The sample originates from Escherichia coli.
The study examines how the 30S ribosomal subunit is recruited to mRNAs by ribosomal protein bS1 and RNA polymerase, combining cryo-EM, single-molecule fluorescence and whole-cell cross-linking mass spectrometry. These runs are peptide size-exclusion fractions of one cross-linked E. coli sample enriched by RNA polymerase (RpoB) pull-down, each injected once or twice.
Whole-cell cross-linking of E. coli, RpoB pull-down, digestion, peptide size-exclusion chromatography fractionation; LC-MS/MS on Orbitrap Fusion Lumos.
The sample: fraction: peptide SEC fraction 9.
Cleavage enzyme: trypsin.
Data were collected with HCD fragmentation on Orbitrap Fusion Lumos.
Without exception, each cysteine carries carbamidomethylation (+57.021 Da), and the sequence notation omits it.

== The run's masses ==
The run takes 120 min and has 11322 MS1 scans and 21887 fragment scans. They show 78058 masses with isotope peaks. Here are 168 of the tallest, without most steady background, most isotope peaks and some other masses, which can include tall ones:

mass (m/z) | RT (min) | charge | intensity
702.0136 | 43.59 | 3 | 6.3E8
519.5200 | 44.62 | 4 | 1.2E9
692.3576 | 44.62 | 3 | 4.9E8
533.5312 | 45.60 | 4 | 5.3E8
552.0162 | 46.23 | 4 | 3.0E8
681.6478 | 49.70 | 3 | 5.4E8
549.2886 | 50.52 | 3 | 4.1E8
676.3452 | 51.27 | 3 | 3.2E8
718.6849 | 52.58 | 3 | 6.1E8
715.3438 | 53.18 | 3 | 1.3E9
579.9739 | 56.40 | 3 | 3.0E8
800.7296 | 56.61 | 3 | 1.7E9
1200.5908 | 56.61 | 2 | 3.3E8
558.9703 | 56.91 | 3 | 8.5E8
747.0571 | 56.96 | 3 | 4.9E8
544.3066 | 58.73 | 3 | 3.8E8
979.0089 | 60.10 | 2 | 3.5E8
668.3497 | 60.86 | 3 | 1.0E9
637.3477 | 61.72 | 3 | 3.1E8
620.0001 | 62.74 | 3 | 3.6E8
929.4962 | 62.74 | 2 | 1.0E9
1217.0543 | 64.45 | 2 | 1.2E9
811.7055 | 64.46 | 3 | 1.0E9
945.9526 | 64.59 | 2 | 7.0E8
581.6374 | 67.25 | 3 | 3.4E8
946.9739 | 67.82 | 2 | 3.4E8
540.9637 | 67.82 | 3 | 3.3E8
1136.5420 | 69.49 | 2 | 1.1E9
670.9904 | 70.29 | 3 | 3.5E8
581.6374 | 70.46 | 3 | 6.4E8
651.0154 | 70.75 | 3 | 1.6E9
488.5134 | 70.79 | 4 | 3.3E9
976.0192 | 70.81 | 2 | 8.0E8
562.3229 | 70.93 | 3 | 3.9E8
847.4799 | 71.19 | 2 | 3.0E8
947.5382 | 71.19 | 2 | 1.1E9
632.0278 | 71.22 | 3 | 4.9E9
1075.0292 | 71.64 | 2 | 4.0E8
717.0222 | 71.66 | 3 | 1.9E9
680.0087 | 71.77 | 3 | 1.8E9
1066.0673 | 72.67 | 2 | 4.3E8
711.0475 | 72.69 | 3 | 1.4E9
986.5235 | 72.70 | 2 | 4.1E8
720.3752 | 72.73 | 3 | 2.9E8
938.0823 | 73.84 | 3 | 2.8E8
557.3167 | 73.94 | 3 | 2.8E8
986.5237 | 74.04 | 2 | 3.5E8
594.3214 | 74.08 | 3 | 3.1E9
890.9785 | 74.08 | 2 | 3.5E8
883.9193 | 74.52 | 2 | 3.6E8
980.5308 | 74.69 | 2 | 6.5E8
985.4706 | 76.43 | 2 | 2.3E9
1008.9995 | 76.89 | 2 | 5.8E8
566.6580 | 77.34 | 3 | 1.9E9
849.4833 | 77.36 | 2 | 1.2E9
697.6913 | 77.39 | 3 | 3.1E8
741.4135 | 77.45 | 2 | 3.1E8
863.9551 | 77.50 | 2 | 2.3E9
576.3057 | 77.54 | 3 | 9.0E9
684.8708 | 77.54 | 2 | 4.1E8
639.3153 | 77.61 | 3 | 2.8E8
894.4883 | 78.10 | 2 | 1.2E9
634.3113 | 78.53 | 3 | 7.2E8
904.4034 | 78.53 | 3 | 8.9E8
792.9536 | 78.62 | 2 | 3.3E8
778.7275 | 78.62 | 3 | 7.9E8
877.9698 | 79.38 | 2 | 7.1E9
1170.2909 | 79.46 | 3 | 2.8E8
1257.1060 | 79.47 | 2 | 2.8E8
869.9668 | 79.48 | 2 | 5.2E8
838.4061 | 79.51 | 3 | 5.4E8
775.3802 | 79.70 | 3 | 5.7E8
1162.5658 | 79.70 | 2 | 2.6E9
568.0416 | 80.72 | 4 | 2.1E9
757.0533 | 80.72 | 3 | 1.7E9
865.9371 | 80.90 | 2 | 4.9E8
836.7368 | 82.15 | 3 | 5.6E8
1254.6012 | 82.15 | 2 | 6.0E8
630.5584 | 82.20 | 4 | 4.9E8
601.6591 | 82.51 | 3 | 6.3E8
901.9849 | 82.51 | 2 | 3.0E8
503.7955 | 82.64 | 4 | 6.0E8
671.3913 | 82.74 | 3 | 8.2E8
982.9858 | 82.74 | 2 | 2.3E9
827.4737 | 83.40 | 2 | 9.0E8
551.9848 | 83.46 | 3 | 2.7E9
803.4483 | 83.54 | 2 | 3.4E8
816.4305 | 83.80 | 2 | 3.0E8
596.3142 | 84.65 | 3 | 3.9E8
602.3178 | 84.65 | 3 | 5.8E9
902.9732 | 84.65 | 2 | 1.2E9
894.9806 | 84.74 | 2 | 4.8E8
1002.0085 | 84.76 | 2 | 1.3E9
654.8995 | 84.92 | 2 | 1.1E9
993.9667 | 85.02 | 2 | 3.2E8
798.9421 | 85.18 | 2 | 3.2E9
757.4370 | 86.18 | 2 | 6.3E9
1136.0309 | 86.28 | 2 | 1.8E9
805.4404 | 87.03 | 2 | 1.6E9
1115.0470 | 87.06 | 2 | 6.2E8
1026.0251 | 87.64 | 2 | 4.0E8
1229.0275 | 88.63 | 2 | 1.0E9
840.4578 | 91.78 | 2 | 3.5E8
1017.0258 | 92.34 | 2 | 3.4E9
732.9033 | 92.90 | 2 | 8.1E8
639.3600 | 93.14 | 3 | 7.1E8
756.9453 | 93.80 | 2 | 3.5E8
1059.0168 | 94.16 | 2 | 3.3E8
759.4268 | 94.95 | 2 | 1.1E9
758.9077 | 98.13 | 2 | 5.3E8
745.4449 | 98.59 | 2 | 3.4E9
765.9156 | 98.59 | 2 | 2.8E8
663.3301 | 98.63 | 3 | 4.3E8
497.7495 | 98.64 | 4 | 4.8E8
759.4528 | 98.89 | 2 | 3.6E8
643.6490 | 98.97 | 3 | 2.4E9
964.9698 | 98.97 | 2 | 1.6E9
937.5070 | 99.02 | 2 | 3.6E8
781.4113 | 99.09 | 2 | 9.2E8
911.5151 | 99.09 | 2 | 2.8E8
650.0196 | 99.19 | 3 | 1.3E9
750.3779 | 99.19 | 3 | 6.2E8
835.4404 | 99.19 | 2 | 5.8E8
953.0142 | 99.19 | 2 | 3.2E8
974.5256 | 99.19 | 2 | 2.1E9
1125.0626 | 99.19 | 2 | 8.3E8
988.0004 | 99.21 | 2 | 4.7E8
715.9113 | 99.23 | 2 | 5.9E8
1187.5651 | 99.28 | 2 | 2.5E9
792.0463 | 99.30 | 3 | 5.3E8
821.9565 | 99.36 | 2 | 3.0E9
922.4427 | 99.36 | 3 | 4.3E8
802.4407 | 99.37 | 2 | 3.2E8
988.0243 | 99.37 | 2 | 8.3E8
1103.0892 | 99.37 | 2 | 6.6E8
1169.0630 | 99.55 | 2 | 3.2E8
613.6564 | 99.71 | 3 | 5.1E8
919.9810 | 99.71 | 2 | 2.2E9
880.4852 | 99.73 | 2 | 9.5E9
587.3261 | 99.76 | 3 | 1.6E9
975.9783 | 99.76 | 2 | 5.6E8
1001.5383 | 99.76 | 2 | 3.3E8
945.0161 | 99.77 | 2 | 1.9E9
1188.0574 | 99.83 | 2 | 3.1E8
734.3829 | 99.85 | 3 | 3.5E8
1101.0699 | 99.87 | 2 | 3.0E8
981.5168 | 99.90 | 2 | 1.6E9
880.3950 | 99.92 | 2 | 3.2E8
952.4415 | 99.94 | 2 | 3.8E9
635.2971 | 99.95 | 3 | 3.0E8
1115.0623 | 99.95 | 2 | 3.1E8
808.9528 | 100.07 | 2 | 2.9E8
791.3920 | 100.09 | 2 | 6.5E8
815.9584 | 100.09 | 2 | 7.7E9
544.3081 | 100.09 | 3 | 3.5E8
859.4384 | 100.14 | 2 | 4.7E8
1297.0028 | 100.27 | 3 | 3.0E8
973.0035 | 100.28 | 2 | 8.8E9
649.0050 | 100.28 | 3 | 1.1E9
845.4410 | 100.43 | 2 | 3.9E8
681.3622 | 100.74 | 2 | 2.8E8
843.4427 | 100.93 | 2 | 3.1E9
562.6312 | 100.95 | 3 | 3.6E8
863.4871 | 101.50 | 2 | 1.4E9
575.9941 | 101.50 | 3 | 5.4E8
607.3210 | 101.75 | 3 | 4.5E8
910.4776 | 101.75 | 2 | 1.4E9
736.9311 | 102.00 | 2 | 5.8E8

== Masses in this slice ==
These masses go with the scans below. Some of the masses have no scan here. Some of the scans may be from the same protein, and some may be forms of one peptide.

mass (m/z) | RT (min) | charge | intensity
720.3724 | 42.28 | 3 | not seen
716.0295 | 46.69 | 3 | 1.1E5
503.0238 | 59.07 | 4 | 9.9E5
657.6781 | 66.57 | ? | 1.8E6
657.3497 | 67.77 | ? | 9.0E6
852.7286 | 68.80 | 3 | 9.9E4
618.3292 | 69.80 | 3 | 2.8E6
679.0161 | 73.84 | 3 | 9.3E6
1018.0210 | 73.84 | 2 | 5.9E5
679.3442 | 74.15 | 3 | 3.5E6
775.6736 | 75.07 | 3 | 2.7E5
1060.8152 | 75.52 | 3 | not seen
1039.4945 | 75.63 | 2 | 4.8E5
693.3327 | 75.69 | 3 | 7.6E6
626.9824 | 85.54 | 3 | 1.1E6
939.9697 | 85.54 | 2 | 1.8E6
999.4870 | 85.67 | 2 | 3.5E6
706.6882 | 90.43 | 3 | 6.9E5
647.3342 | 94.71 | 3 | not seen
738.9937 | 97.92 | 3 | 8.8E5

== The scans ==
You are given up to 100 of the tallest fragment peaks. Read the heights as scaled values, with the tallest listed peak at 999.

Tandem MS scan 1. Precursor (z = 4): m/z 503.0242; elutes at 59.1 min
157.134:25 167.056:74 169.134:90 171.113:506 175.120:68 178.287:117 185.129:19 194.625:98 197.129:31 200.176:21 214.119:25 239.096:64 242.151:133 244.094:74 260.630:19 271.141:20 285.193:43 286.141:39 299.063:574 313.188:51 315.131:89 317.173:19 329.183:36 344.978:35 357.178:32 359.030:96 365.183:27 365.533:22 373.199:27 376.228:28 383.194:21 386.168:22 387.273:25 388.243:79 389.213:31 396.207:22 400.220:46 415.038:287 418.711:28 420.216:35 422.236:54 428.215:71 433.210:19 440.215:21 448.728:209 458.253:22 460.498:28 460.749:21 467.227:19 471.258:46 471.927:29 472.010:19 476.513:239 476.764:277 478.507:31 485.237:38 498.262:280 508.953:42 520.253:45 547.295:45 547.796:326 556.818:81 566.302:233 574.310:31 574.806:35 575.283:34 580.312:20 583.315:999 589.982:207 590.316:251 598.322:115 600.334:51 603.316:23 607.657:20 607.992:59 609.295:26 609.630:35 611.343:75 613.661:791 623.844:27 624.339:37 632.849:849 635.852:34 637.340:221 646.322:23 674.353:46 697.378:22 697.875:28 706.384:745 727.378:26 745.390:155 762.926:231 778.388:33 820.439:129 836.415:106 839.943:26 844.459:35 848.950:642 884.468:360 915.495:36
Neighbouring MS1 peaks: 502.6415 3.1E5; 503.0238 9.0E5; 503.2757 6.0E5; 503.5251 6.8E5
Peaks accounted for:
175.120 → y1 +R
388.243 → y3 +GR
194.625 → y3²⁺
574.310 → y5 +AD
420.216 → y7²⁺ +HQ
448.728 → y8²⁺ +G
498.262 → y9²⁺ +V
547.796 → y10²⁺ +V
365.533 → y10³⁺
583.315 → y11²⁺ +A
389.213 → y11³⁺
632.849 → y12²⁺ +V
422.236 → y12³⁺
706.384 → y13²⁺ +F
471.258 → y13³⁺
762.926 → y14²⁺ +L
508.953 → y14³⁺
820.439 → y15²⁺ +D
547.295 → y15³⁺
848.950 → y16²⁺ +G
566.302 → y16³⁺
884.468 → y17²⁺ +A
589.982 → y17³⁺
613.661 → y18³⁺ +A
460.498 → y18⁴⁺
637.340 → y19³⁺ +A
171.113 → b2 +VA
242.151 → b3 +A
313.188 → b4 +A
485.237 → b6 +GD
598.322 → b7 +L
745.390 → b8 +F
844.459 → b9 +V
915.495 → b10 +A
440.215 → y8-NH3²⁺
574.806 → y11-NH3²⁺
623.844 → y12-H2O²⁺
624.339 → y12-NH3²⁺
697.378 → y13-H2O²⁺
697.875 → y13-NH3²⁺
467.227 → b6-H2O
580.312 → b7-H2O
727.378 → b8-H2O
285.193 → a4
214.119 → int AAA
244.094 → int AGD
271.141 → int AAAG
286.141 → int GDL
315.131 → int QAD
357.178 → int AGDL
433.210 → int GDLF
460.749 → y18⁴⁺ M+1
590.316 → y17³⁺ M+1
Rank 1: VAAAGDLFVAVVGHQADGRR (confidence 99%)

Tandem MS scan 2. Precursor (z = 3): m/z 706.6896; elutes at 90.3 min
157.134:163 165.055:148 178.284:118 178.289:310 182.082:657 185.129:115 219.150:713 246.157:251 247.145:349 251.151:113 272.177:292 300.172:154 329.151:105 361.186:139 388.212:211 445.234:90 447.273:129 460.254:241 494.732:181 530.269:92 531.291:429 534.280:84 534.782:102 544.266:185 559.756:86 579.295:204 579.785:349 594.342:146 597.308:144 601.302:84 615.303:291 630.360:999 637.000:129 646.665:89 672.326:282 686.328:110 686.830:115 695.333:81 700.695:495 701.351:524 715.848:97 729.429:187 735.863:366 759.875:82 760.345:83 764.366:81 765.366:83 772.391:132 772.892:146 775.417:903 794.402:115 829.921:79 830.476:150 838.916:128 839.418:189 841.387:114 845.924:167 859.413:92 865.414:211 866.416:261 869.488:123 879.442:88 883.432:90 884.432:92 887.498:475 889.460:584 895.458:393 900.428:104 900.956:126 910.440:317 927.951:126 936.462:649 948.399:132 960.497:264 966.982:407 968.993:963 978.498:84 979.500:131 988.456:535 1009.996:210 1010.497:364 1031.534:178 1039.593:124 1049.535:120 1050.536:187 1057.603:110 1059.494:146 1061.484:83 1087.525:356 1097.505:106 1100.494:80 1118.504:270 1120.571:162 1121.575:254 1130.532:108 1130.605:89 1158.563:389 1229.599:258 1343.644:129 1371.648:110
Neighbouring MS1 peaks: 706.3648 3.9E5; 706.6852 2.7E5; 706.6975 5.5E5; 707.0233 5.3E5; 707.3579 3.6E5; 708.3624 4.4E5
Peaks accounted for:
182.082 → y1 +Y
329.151 → y2 +F
579.295 → y4 +HL
775.417 → y6 +PV
388.212 → y6²⁺
889.460 → y7 +N
445.234 → y7²⁺
960.497 → y8 +A
1031.534 → y9 +A
1130.605 → y10 +V
879.442 → y15²⁺
936.462 → y16²⁺ +N
1009.996 → y17²⁺ +F
247.145 → b2 +VF
361.186 → b3 +N
760.345 → b6 +FDH
859.413 → b7 +V
988.456 → b8 +E
494.732 → b8²⁺
1087.525 → b9 +V
544.266 → b9²⁺
1158.563 → b10 +A
579.785 → b10²⁺
1229.599 → b11 +A
615.303 → b11²⁺
1343.644 → b12 +N
672.326 → b12²⁺
838.916 → b15²⁺ +PVH
895.458 → b16²⁺ +L
968.993 → b17²⁺ +F
927.951 → y16-NH3²⁺
219.150 → a2
251.151 → int HL
447.273 → int PVHL
594.342 → int PVHLF
839.418 → b15²⁺ M+1
1010.497 → y17²⁺ M+1
Rank 1: VFNFDHVEVAANPVHLFY (confidence 99%)

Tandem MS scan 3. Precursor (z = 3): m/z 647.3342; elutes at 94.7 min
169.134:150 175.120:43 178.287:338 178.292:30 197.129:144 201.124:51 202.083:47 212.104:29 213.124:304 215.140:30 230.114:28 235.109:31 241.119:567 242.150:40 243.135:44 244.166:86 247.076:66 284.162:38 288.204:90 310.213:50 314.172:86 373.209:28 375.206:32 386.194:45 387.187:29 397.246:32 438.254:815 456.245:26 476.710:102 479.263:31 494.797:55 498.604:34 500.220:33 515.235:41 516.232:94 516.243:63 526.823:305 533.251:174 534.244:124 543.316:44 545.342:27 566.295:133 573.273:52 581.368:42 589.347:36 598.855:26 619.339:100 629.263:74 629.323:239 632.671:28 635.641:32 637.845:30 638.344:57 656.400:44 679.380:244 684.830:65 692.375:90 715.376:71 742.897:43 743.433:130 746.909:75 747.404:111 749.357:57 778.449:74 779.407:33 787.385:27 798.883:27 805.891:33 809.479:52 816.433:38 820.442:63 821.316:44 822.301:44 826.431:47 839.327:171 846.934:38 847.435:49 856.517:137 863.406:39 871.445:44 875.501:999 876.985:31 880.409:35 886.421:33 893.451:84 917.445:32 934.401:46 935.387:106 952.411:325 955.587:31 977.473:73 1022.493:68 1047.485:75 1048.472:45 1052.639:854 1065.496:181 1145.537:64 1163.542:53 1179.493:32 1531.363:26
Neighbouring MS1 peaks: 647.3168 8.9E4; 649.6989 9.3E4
Peaks accounted for:
479.263 → y4
566.295 → y5 +S
679.380 → y6 +I
778.449 → y7 +V
875.501 → y8 +P
438.254 → y8²⁺
494.797 → y9²⁺ +L
839.327 → b7
952.411 → b8 +L
1065.496 → b9 +L
201.124 → y2-NH3
779.407 → y14-NH3²⁺
821.316 → b7-H2O
822.301 → b7-NH3
934.401 → b8-H2O
935.387 → b8-NH3
1047.485 → b9-H2O
1048.472 → b9-NH3
310.213 → int LPV
397.246 → int PVIS
Rank 1: MFSNTEELLPVISFNAK (confidence 90%)

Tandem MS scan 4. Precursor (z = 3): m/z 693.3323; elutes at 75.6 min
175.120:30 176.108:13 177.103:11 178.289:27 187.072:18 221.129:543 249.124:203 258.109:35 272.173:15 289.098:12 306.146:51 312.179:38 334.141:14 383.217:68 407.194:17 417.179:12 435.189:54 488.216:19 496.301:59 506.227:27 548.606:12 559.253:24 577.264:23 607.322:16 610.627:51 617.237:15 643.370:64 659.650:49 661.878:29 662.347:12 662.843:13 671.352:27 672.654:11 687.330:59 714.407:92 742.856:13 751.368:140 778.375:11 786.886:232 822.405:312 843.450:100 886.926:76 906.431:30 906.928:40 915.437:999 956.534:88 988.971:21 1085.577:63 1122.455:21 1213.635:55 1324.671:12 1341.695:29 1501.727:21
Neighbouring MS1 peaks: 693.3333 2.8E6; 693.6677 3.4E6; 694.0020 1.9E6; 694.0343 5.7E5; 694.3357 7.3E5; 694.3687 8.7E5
Peaks accounted for:
175.120 → y1 +R
312.179 → y2 +H
383.217 → y3 +A
496.301 → y4 +L
643.370 → y5 +F
714.407 → y6 +A
843.450 → y7 +E
956.534 → y8 +L
1085.577 → y9 +E
1213.635 → y10 +Q
607.322 → y10²⁺
1341.695 → y11 +Q
671.352 → y11²⁺
1501.727 → y12 +C
751.368 → y12²⁺
786.886 → y13²⁺ +A
822.405 → y14²⁺ +A
886.926 → y15²⁺ +E
915.437 → y16²⁺ +G
610.627 → y16³⁺
988.971 → y17²⁺ +F
659.650 → y17³⁺
249.124 → b2 +TF
306.146 → b3 +G
435.189 → b4 +E
506.227 → b5 +A
577.264 → b6 +A
1122.455 → b10
1324.671 → y11-NH3
662.347 → y11-H2O²⁺
662.843 → y11-NH3²⁺
742.856 → y12-NH3²⁺
778.375 → y13-NH3²⁺
906.431 → y16-H2O²⁺
906.928 → y16-NH3²⁺
417.179 → b4-H2O
488.216 → b5-H2O
559.253 → b6-H2O
221.129 → a2
407.194 → a4
687.330 → parent-H2O³⁺
187.072 → int GE
258.109 → int QE
289.098 → int CQ
334.141 → int FGE
Rank 1: TFGEAACQQELEAFLAHR (confidence 99%)

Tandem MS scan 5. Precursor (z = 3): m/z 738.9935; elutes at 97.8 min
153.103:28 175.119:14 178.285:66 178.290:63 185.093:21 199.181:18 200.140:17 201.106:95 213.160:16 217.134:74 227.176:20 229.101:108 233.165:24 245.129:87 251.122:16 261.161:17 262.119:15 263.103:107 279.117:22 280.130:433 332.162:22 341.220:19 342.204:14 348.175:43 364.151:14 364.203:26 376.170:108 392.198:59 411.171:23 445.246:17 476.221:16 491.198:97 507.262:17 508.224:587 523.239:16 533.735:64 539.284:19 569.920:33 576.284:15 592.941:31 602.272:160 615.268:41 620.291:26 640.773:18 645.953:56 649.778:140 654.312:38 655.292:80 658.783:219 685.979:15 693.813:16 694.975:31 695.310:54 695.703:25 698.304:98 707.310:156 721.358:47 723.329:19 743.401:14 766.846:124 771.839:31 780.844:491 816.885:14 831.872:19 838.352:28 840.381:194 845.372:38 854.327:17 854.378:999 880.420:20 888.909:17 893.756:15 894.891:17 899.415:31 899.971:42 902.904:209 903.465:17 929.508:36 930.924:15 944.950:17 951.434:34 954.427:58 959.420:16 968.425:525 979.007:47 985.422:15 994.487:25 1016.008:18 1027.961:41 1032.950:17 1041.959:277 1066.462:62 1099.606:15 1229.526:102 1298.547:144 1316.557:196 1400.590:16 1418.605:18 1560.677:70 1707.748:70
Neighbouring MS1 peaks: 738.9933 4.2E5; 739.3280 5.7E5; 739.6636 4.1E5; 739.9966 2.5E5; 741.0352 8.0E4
Peaks accounted for:
280.130 → y2 +FN
411.171 → y3 +M
508.224 → y4 +P
655.292 → y5 +F
899.415 → y7 +PF
723.329 → b6
838.352 → b7 +D
951.434 → b8 +L
476.221 → b8²⁺
1066.462 → b9 +D
533.735 → b9²⁺
1229.526 → b10 +Y
615.268 → b10²⁺
1316.557 → b11 +S
658.783 → b11²⁺
707.310 → b12²⁺ +P
1560.677 → b13 +F
780.844 → b13²⁺
1707.748 → b14 +F
854.378 → b14²⁺
902.904 → b15²⁺ +P
968.425 → b16²⁺ +M
1041.959 → b17²⁺ +F
262.119 → y2-H2O
263.103 → y2-NH3
491.198 → y4-NH3
1298.547 → b11-H2O
649.778 → b11-H2O²⁺
698.304 → b12-H2O²⁺
771.839 → b13-H2O²⁺
845.372 → b14-H2O²⁺
959.420 → b16-H2O²⁺
1032.950 → b17-H2O²⁺
185.093 → int SP
201.106 → int PM-CO
217.134 → int PF-CO
229.101 → int PM
245.129 → int PF
251.122 → int MF-CO
279.117 → int MF
332.162 → int SPF
376.170 → int FPM
392.198 → int PFF
523.239 → int FFPM
620.291 → int PFFPM
Rank 1: GDIHYHDLDYSPFFPMFN (confidence 99%)

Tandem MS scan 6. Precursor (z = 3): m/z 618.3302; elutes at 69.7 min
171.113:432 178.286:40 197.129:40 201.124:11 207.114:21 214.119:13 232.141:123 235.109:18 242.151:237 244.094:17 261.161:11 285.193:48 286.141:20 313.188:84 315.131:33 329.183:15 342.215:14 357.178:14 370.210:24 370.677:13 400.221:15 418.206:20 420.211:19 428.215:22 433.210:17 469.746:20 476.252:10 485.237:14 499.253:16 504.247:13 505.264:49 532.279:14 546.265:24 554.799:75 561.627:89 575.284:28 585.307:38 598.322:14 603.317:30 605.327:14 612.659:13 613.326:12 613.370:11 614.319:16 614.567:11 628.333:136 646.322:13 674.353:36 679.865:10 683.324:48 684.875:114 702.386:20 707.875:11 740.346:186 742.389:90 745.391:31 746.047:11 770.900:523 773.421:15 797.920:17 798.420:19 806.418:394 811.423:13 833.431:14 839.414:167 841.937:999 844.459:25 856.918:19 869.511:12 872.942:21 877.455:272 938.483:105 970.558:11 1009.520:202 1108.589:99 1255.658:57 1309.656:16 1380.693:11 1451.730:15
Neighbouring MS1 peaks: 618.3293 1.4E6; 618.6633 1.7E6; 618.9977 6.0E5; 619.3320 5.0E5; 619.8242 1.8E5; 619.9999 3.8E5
Relative to scan 1, the neutral mass is about 156.10 Da lighter. Recurring here: that scan's b2, b3, b4, b6, b7, b8 and b9. Moved by the same mass, divided by the ion's charge: that scan's y3 to 232.141 (y2 here), y5 to 418.206 (y4 here), y8²⁺ to 370.677 (y7²⁺ here), y9²⁺ to 420.211 (y8²⁺ here), y10²⁺ to 469.746 (y9²⁺ here).
Peaks accounted for:
232.141 → y2 +GR
418.206 → y4 +AD
546.265 → y5 +Q
683.324 → y6 +H
740.346 → y7 +G
370.677 → y7²⁺
839.414 → y8 +V
420.211 → y8²⁺
938.483 → y9 +V
469.746 → y9²⁺
1009.520 → y10 +A
505.264 → y10²⁺
1108.589 → y11 +V
554.799 → y11²⁺
1255.658 → y12 +F
628.333 → y12²⁺
684.875 → y13²⁺ +L
742.389 → y14²⁺ +D
770.900 → y15²⁺ +G
806.418 → y16²⁺ +A
841.937 → y17²⁺ +A
561.627 → y17³⁺
877.455 → y18²⁺ +A
585.307 → y18³⁺
171.113 → b2 +VA
242.151 → b3 +A
313.188 → b4 +A
370.210 → b5 +G
485.237 → b6 +D
598.322 → b7 +L
745.391 → b8 +F
844.459 → b9 +V
811.423 → b17²⁺
833.431 → y17-NH3²⁺
285.193 → a4
342.215 → a5
612.659 → parent-NH3³⁺
214.119 → int AAA
244.094 → int AGD
261.161 → int LF
286.141 → int GDL
315.131 → int QAD
357.178 → int AGDL
433.210 → int GDLF
Rank 1: VAAAGDLFVAVVGHQADGR (confidence 99%)

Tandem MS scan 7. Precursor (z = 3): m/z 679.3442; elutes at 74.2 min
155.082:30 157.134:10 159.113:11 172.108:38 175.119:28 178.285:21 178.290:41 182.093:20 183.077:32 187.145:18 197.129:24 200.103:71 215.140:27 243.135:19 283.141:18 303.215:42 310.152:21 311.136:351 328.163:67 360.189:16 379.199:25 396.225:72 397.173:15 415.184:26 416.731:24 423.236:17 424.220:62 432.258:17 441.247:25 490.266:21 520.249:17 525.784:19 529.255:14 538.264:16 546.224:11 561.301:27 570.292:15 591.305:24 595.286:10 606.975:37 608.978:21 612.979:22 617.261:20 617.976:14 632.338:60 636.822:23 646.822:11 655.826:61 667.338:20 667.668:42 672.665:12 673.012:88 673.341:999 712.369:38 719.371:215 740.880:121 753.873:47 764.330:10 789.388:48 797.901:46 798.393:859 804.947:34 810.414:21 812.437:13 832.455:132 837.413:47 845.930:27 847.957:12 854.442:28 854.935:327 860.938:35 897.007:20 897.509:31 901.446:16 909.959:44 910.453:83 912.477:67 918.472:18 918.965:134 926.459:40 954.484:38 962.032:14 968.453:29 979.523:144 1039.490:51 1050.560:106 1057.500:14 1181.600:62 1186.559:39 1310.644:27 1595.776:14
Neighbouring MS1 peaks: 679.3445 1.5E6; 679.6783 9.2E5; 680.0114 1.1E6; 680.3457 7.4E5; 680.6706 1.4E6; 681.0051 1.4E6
Peaks accounted for:
175.119 → y1 +R
303.215 → y2 +K
432.258 → y3 +E
561.301 → y4 +E
632.338 → y5 +A
719.371 → y6 +S
360.189 → y6²⁺
832.455 → y7 +L
416.731 → y7²⁺
979.523 → y8 +F
490.266 → y8²⁺
1050.560 → y9 +A
525.784 → y9²⁺
1181.600 → y10 +M
591.305 → y10²⁺
1310.644 → y11 +E
655.826 → y11²⁺
712.369 → y12²⁺ +L
740.880 → y13²⁺ +G
1595.776 → y14 +N[Deamidated]
798.393 → y14²⁺
854.935 → y15²⁺ +I
570.292 → y15³⁺
918.965 → y16²⁺ +Q
612.979 → y16³⁺
954.484 → y17²⁺ +A
200.103 → b2 +QA
328.163 → b3 +Q
441.247 → b4 +I
1057.500 → b10
646.822 → y11-H2O²⁺
789.388 → y14-H2O²⁺
845.930 → y15-H2O²⁺
909.959 → y16-H2O²⁺
910.453 → y16-NH3²⁺
182.093 → b2-H2O
183.077 → b2-NH3
310.152 → b3-H2O
311.136 → b3-NH3
423.236 → b4-H2O
424.220 → b4-NH3
538.264 → b5-H2O
595.286 → b6-H2O
837.413 → b8-H2O
968.453 → b9-H2O
1039.490 → b10-H2O
1186.559 → b11-H2O
172.108 → a2
673.341 → parent-H2O³⁺
215.140 → int LE-CO
243.135 → int LE
415.184 → int N[Deamidated]GLE
Rank 1: QAQIN[Deamidated]GLEMAFLSAEEKR (confidence 99%)

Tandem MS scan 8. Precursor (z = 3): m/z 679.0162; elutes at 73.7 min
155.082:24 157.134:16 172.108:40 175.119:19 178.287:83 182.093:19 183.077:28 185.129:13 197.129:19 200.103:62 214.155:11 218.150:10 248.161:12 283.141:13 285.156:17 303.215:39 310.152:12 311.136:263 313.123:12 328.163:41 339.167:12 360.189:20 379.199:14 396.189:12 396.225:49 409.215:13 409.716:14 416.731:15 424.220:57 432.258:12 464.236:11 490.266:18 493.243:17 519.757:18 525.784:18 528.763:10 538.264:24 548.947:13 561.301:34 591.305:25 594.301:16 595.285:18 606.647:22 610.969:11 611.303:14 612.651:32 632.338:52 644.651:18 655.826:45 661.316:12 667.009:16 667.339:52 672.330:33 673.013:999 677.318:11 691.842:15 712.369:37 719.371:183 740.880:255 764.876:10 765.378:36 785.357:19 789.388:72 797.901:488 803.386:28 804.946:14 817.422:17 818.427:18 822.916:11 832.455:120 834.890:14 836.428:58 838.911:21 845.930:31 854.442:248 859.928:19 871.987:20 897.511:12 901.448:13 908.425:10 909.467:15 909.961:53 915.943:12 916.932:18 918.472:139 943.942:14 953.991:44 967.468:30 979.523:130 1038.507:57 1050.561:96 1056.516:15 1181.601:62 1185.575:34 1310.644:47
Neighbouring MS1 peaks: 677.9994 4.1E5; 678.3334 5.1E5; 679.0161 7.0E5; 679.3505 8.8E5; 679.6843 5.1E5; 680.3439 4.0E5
Compared with scan 7, the neutral mass is about 0.98 Da lighter. The peaks in common include that scan's y9, y9²⁺, y10, y10²⁺, y11, y11²⁺, y12²⁺ and y13²⁺. Shifted by that mass, divided by the ion's charge: that scan's b10 to 1056.516, y14²⁺ to 797.901, y16²⁺ to 918.472, y16³⁺ to 612.651, y17²⁺ to 953.991.
Peaks accounted for:
175.119 → y1 +R
303.215 → y2 +K
432.258 → y3 +E
561.301 → y4 +E
632.338 → y5 +A
719.371 → y6 +S
360.189 → y6²⁺
832.455 → y7 +L
416.731 → y7²⁺
979.523 → y8 +F
490.266 → y8²⁺
1050.561 → y9 +A
525.784 → y9²⁺
1181.601 → y10 +M
591.305 → y10²⁺
1310.644 → y11 +E
655.826 → y11²⁺
712.369 → y12²⁺ +L
740.880 → y13²⁺ +G
797.901 → y14²⁺ +N
918.472 → y16²⁺ +QI
612.651 → y16³⁺
953.991 → y17²⁺ +A
200.103 → b2 +QA
328.163 → b3 +Q
854.442 → b8
1056.516 → b10 +MA
789.388 → y14-NH3²⁺
845.930 → y15-NH3²⁺
909.467 → y16-H2O²⁺
909.961 → y16-NH3²⁺
182.093 → b2-H2O
183.077 → b2-NH3
310.152 → b3-H2O
311.136 → b3-NH3
424.220 → b4-NH3
538.264 → b5-NH3
594.301 → b6-H2O
595.285 → b6-NH3
836.428 → b8-H2O
967.468 → b9-H2O
1038.507 → b10-H2O
1185.575 → b11-H2O
172.108 → a2
673.013 → parent-H2O³⁺
285.156 → int ING
Rank 1: QAQINGLEMAFLSAEEKR (confidence 99%)

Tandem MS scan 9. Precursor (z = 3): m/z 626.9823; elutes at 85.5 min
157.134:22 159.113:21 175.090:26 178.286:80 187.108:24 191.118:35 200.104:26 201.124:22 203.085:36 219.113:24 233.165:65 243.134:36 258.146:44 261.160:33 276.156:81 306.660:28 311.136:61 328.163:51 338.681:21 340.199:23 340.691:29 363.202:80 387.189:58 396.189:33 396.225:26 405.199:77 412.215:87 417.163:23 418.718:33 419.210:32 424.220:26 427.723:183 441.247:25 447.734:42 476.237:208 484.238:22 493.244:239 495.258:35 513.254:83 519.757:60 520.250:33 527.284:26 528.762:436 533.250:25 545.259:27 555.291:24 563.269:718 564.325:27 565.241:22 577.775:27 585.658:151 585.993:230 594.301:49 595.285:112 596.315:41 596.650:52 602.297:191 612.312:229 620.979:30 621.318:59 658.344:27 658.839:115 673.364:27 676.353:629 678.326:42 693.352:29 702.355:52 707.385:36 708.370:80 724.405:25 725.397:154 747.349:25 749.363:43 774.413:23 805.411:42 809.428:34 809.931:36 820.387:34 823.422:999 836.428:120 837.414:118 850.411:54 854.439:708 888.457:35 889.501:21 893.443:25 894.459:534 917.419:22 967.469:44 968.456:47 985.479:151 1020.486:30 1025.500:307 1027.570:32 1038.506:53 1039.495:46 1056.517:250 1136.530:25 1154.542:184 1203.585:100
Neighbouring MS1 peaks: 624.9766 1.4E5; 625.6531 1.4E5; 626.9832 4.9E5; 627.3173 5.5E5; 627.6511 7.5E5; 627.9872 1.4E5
Compared with scan 8, this peptide measures about 156.10 Da lighter. The peaks in common include that scan's b2, b3, b8 and b10. Shifted by that mass: scan 8's y3 to 276.156 (y2 here), y4 to 405.199 (y3 here), y5 to 476.237 (y4 here), y6 to 563.269 (y5 here), y7 to 676.353 (y6 here).
Peaks accounted for:
276.156 → y2 +EK
405.199 → y3 +E
476.237 → y4 +A
563.269 → y5 +S
676.353 → y6 +L
338.681 → y6²⁺
823.422 → y7 +F
412.215 → y7²⁺
894.459 → y8 +A
447.734 → y8²⁺
1025.500 → y9 +M
513.254 → y9²⁺
1154.542 → y10 +E
577.775 → y10²⁺
200.104 → b2 +QA
328.163 → b3 +Q
441.247 → b4 +I
555.291 → b5 +N
612.312 → b6 +G
725.397 → b7 +L
854.439 → b8 +E
985.479 → b9 +M
1056.517 → b10 +A
1203.585 → b11 +F
258.146 → y2-H2O
387.189 → y3-H2O
545.259 → y5-H2O
658.344 → y6-H2O
805.411 → y7-H2O
1136.530 → y10-H2O
311.136 → b3-NH3
424.220 → b4-NH3
594.301 → b6-H2O
595.285 → b6-NH3
707.385 → b7-H2O
708.370 → b7-NH3
836.428 → b8-H2O
837.414 → b8-NH3
967.469 → b9-H2O
968.456 → b9-NH3
1038.506 → b10-H2O
1039.495 → b10-NH3
620.979 → parent-H2O³⁺
175.090 → int MA-CO
191.118 → int AF-CO
201.124 → int LS
203.085 → int MA
219.113 → int AF
233.165 → int FL-CO
261.160 → int FL
417.163 → int SAEE
621.318 → parent-H2O³⁺ M+1
Rank 1: QAQINGLEMAFLSAEEK (confidence 99%)
Probable second peptide in the scan: IEGVEFFAVNTDAQALR (3+), giving b2 243.134, y6 673.364, y7 774.413, y8 888.457, b8 893.443

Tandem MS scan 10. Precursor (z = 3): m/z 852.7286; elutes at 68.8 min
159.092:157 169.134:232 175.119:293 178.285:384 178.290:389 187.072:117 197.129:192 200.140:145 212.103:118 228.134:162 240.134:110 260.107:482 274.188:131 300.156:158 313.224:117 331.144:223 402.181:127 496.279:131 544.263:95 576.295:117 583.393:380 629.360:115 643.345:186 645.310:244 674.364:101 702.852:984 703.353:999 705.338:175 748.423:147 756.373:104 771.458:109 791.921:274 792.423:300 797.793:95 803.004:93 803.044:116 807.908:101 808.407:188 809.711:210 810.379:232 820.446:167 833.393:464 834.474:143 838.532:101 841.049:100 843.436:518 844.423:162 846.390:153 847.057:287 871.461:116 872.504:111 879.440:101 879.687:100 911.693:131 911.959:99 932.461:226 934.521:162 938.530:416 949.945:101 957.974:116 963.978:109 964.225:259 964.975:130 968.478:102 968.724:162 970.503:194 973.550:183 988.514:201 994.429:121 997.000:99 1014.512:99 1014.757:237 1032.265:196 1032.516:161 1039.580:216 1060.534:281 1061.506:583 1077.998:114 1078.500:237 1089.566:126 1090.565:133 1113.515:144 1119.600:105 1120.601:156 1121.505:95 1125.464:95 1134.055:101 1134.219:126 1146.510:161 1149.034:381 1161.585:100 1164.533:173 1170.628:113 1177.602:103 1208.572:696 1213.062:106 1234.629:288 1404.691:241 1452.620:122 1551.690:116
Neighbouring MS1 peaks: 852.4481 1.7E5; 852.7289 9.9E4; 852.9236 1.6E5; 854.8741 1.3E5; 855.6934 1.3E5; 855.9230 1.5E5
Peaks accounted for: none
Rank 1: unknown

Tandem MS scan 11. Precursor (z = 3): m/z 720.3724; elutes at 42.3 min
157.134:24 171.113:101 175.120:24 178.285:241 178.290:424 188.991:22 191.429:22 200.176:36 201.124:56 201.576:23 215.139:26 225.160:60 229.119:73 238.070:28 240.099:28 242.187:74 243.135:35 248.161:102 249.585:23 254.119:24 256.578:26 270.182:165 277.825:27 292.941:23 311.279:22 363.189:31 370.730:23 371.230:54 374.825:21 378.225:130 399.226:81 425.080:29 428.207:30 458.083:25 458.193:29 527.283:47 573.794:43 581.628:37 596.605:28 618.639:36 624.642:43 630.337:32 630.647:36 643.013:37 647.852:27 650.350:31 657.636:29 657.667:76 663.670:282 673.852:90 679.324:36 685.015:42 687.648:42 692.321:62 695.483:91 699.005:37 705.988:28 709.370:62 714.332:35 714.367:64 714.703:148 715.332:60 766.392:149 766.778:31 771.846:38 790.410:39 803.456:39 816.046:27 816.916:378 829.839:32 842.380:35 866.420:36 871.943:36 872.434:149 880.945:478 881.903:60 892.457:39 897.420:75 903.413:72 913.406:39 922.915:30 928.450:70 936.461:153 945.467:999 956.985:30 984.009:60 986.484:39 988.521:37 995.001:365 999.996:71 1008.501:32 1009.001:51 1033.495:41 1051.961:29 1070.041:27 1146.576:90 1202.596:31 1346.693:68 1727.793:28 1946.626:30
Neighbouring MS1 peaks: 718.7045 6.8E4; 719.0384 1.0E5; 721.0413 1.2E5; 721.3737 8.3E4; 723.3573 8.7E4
Peaks accounted for: none
Rank 1: no reliable match

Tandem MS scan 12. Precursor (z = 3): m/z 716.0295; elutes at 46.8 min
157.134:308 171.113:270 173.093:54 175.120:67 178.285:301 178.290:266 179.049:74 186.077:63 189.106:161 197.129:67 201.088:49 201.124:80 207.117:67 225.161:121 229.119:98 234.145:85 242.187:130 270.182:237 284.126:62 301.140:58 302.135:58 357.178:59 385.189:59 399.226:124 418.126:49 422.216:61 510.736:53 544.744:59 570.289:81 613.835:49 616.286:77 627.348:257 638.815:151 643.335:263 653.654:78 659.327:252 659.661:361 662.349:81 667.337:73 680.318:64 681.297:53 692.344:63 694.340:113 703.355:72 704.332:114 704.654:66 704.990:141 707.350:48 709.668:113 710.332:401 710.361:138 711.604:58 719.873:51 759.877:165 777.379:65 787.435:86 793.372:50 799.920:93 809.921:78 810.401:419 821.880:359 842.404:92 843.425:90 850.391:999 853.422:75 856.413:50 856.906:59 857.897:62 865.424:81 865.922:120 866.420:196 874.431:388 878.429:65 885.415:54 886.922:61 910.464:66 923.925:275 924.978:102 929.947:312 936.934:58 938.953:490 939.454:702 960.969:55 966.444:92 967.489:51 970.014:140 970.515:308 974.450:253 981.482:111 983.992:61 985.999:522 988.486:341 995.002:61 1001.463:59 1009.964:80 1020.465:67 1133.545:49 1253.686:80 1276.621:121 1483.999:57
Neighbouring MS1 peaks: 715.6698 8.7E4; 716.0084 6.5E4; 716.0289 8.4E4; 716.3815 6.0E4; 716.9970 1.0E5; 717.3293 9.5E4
Peaks accounted for:
234.145 → y2 +SK
662.349 → y6
777.379 → y7 +N[Deamidated]
1020.465 → y9 +NE
510.736 → y9²⁺
1133.545 → y10 +L
667.337 → y12²⁺ +SL
759.877 → y14²⁺ +NA
810.401 → y15²⁺ +T
874.431 → y16²⁺ +Q
938.953 → y17²⁺ +E
988.486 → y18²⁺ +V
659.327 → y18³⁺
171.113 → b2 +GL
270.182 → b3 +V
399.226 → b4 +E
694.340 → y13-NH3²⁺
865.424 → y16-H2O²⁺
865.922 → y16-NH3²⁺
929.947 → y17-H2O²⁺
242.187 → a3
357.178 → int VEQ
659.661 → y18³⁺ M+1
866.420 → y16-NH3²⁺ M+1
939.454 → y17²⁺ M+1
Rank 1: GLVEQTNASLLNEN[Deamidated]ANKDSK (confidence 90%); else GLVEQTNASLLN[Deamidated]ENANKDSK (confidence 5%)

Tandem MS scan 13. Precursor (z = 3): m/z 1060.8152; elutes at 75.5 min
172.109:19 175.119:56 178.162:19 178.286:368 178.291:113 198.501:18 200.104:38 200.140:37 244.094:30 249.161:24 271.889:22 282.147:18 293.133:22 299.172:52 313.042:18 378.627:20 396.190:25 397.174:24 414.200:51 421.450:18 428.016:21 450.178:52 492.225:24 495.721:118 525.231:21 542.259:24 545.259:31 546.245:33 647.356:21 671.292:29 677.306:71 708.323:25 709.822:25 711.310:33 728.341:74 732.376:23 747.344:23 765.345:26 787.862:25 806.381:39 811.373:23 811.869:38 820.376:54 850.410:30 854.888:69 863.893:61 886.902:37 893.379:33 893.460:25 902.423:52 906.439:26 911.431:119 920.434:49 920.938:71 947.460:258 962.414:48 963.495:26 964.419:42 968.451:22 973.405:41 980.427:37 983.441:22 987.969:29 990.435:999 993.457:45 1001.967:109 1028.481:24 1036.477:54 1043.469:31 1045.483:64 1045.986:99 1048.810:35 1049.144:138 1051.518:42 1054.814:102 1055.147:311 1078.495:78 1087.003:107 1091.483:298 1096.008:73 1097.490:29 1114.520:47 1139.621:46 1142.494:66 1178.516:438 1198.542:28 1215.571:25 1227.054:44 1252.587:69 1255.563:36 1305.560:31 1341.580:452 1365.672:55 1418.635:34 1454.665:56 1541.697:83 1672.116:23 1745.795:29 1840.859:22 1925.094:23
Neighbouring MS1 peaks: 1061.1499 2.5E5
Peaks accounted for:
175.119 → y1 +R
450.178 → y3 +CD
677.306 → y5 +NL
893.379 → y7 +SE
990.435 → y8 +P
495.721 → y8²⁺
1091.483 → y9 +T
546.245 → y9²⁺
1178.516 → y10 +S
1341.580 → y11 +Y
671.292 → y11²⁺
1454.665 → y12 +L
1541.697 → y13 +S
1745.795 → y15 +GF
983.441 → y17²⁺ +GY
1227.054 → y21²⁺
200.104 → b2 +QA
299.172 → b3 +V
414.200 → b4 +D
542.259 → b5 +Q
728.341 → b6 +W
1114.520 → b9 +KEE
1215.571 → b10 +T
820.376 → b14²⁺
863.893 → b15²⁺ +S
920.434 → b16²⁺ +L
1001.967 → b17²⁺ +Y
1045.483 → b18²⁺ +S
1096.008 → b19²⁺ +T
973.405 → y8-NH3
282.147 → b3-NH3
396.190 → b4-H2O
397.174 → b4-NH3
525.231 → b5-NH3
711.310 → b6-NH3
968.451 → b8-NH3
1097.490 → b9-NH3
1198.542 → b10-NH3
1255.563 → b11-NH3
1418.635 → b12-NH3
709.822 → b12-NH3²⁺
811.373 → b14-H2O²⁺
811.869 → b14-NH3²⁺
854.888 → b15-H2O²⁺
911.431 → b16-H2O²⁺
993.457 → b17-NH3²⁺
1036.477 → b18-H2O²⁺
1087.003 → b19-H2O²⁺
172.109 → a2
1054.814 → parent-H2O³⁺
1055.147 → parent-NH3³⁺
244.094 → int DQ
920.938 → b16²⁺ M+1
1045.986 → b18²⁺ M+1
Rank 1: QAVDQWKEETGYGFSLYSTPSENLCDR (confidence 99%)

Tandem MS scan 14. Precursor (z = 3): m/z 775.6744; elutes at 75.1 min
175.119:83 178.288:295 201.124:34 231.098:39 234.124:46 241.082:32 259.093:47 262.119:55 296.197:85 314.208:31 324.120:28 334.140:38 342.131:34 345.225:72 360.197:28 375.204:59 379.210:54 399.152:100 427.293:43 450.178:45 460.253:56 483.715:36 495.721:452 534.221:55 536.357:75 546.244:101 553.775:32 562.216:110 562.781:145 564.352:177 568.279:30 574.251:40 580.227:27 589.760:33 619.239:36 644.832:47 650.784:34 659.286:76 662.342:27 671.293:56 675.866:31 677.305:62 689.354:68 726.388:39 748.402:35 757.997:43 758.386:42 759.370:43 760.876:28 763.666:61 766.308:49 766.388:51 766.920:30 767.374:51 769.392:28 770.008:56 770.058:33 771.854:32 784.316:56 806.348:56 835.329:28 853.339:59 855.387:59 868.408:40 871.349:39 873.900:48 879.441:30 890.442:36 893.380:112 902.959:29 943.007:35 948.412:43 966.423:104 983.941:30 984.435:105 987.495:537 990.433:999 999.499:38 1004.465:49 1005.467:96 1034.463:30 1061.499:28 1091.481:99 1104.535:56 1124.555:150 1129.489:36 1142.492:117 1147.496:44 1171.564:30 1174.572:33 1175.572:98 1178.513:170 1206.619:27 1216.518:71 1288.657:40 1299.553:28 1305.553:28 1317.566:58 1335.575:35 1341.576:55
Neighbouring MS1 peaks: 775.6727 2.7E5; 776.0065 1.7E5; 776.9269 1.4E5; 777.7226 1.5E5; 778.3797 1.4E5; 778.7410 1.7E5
Against scan 13, the neutral mass is about 855.42 Da lighter. Recurring here: scan 13's y7, y8, y8²⁺, y9, y9²⁺, y10, y11 and y11²⁺. Moved by the same mass: that scan's b9 to 259.093 (b2 here).
Peaks accounted for:
175.119 → y1 +R
450.178 → y3 +CD
677.305 → y5 +NL
806.348 → y6 +E
893.380 → y7 +S
990.433 → y8 +P
495.721 → y8²⁺
1091.481 → y9 +T
546.244 → y9²⁺
1178.513 → y10 +S
589.760 → y10²⁺
1341.576 → y11 +Y
671.293 → y11²⁺
259.093 → b2 +EE
580.227 → b5 +TGY
784.316 → b7 +GF
871.349 → b8 +S
984.435 → b9 +L
1147.496 → b10 +Y
1335.575 → b12 +ST
241.082 → b2-H2O
342.131 → b3-H2O
399.152 → b4-H2O
562.216 → b5-H2O
619.239 → b6-H2O
766.308 → b7-H2O
853.339 → b8-H2O
966.423 → b9-H2O
1129.489 → b10-H2O
1216.518 → b11-H2O
1317.566 → b12-H2O
231.098 → a2
201.124 → int SL
Rank 1: EETGYGFSLYSTPSENLCDR (confidence 99%)

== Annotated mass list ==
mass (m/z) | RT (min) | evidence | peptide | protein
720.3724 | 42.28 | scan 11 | no label | -
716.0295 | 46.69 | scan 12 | GLVEQTNASLLNEN[Deamidated]ANKDSK (site uncertain) | nrdD
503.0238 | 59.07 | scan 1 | VAAAGDLFVAVVGHQADGRR | murE
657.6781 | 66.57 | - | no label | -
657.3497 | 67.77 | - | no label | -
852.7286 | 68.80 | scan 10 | no label | -
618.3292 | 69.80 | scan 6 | VAAAGDLFVAVVGHQADGR | murE
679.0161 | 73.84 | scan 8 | QAQINGLEMAFLSAEEKR | add
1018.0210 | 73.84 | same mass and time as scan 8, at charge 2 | QAQINGLEMAFLSAEEKR | add
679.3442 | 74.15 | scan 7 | QAQIN[Deamidated]GLEMAFLSAEEKR | add
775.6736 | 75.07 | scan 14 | EETGYGFSLYSTPSENLCDR | nrdD
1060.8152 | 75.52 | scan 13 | QAVDQWKEETGYGFSLYSTPSENLCDR | nrdD
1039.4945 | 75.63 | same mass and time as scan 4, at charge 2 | TFGEAACQQELEAFLAHR | add
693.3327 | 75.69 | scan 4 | TFGEAACQQELEAFLAHR | add
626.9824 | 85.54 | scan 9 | QAQINGLEMAFLSAEEK | add
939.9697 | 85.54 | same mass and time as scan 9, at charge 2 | QAQINGLEMAFLSAEEK | add
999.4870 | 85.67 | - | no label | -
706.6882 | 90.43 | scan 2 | VFNFDHVEVAANPVHLFY | yeaG
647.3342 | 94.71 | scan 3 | MFSNTEELLPVISFNAK | yeaG
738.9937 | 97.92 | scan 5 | GDIHYHDLDYSPFFPMFN | nrdD

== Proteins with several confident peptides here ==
- Scans 1 and 6: 2 peptides of UDP-N-acetylmuramoyl-L-alanyl-D-glutamate--2,6-diaminopimelate ligase (murE, P22188). These scans cover residues 31-50 of its 495 residues.
- Scans 2 and 3: 2 peptides of Serine/threonine kinase YeaG (yeaG, P0ACY5). These scans cover residues 431-448 and 588-604 of its 644 residues.
- Scans 4, 7, 8 and 9: 3 peptides of Adenosine deaminase (add, P22333). These scans cover residues 143-160 and 307-324 of its 333 residues.
- Scans 5, 12, 13 and 14: 4 peptides of Anaerobic ribonucleoside-triphosphate reductase (nrdD, P28903). These scans cover residues 104-123, 157-174 and 526-552 of its 712 residues.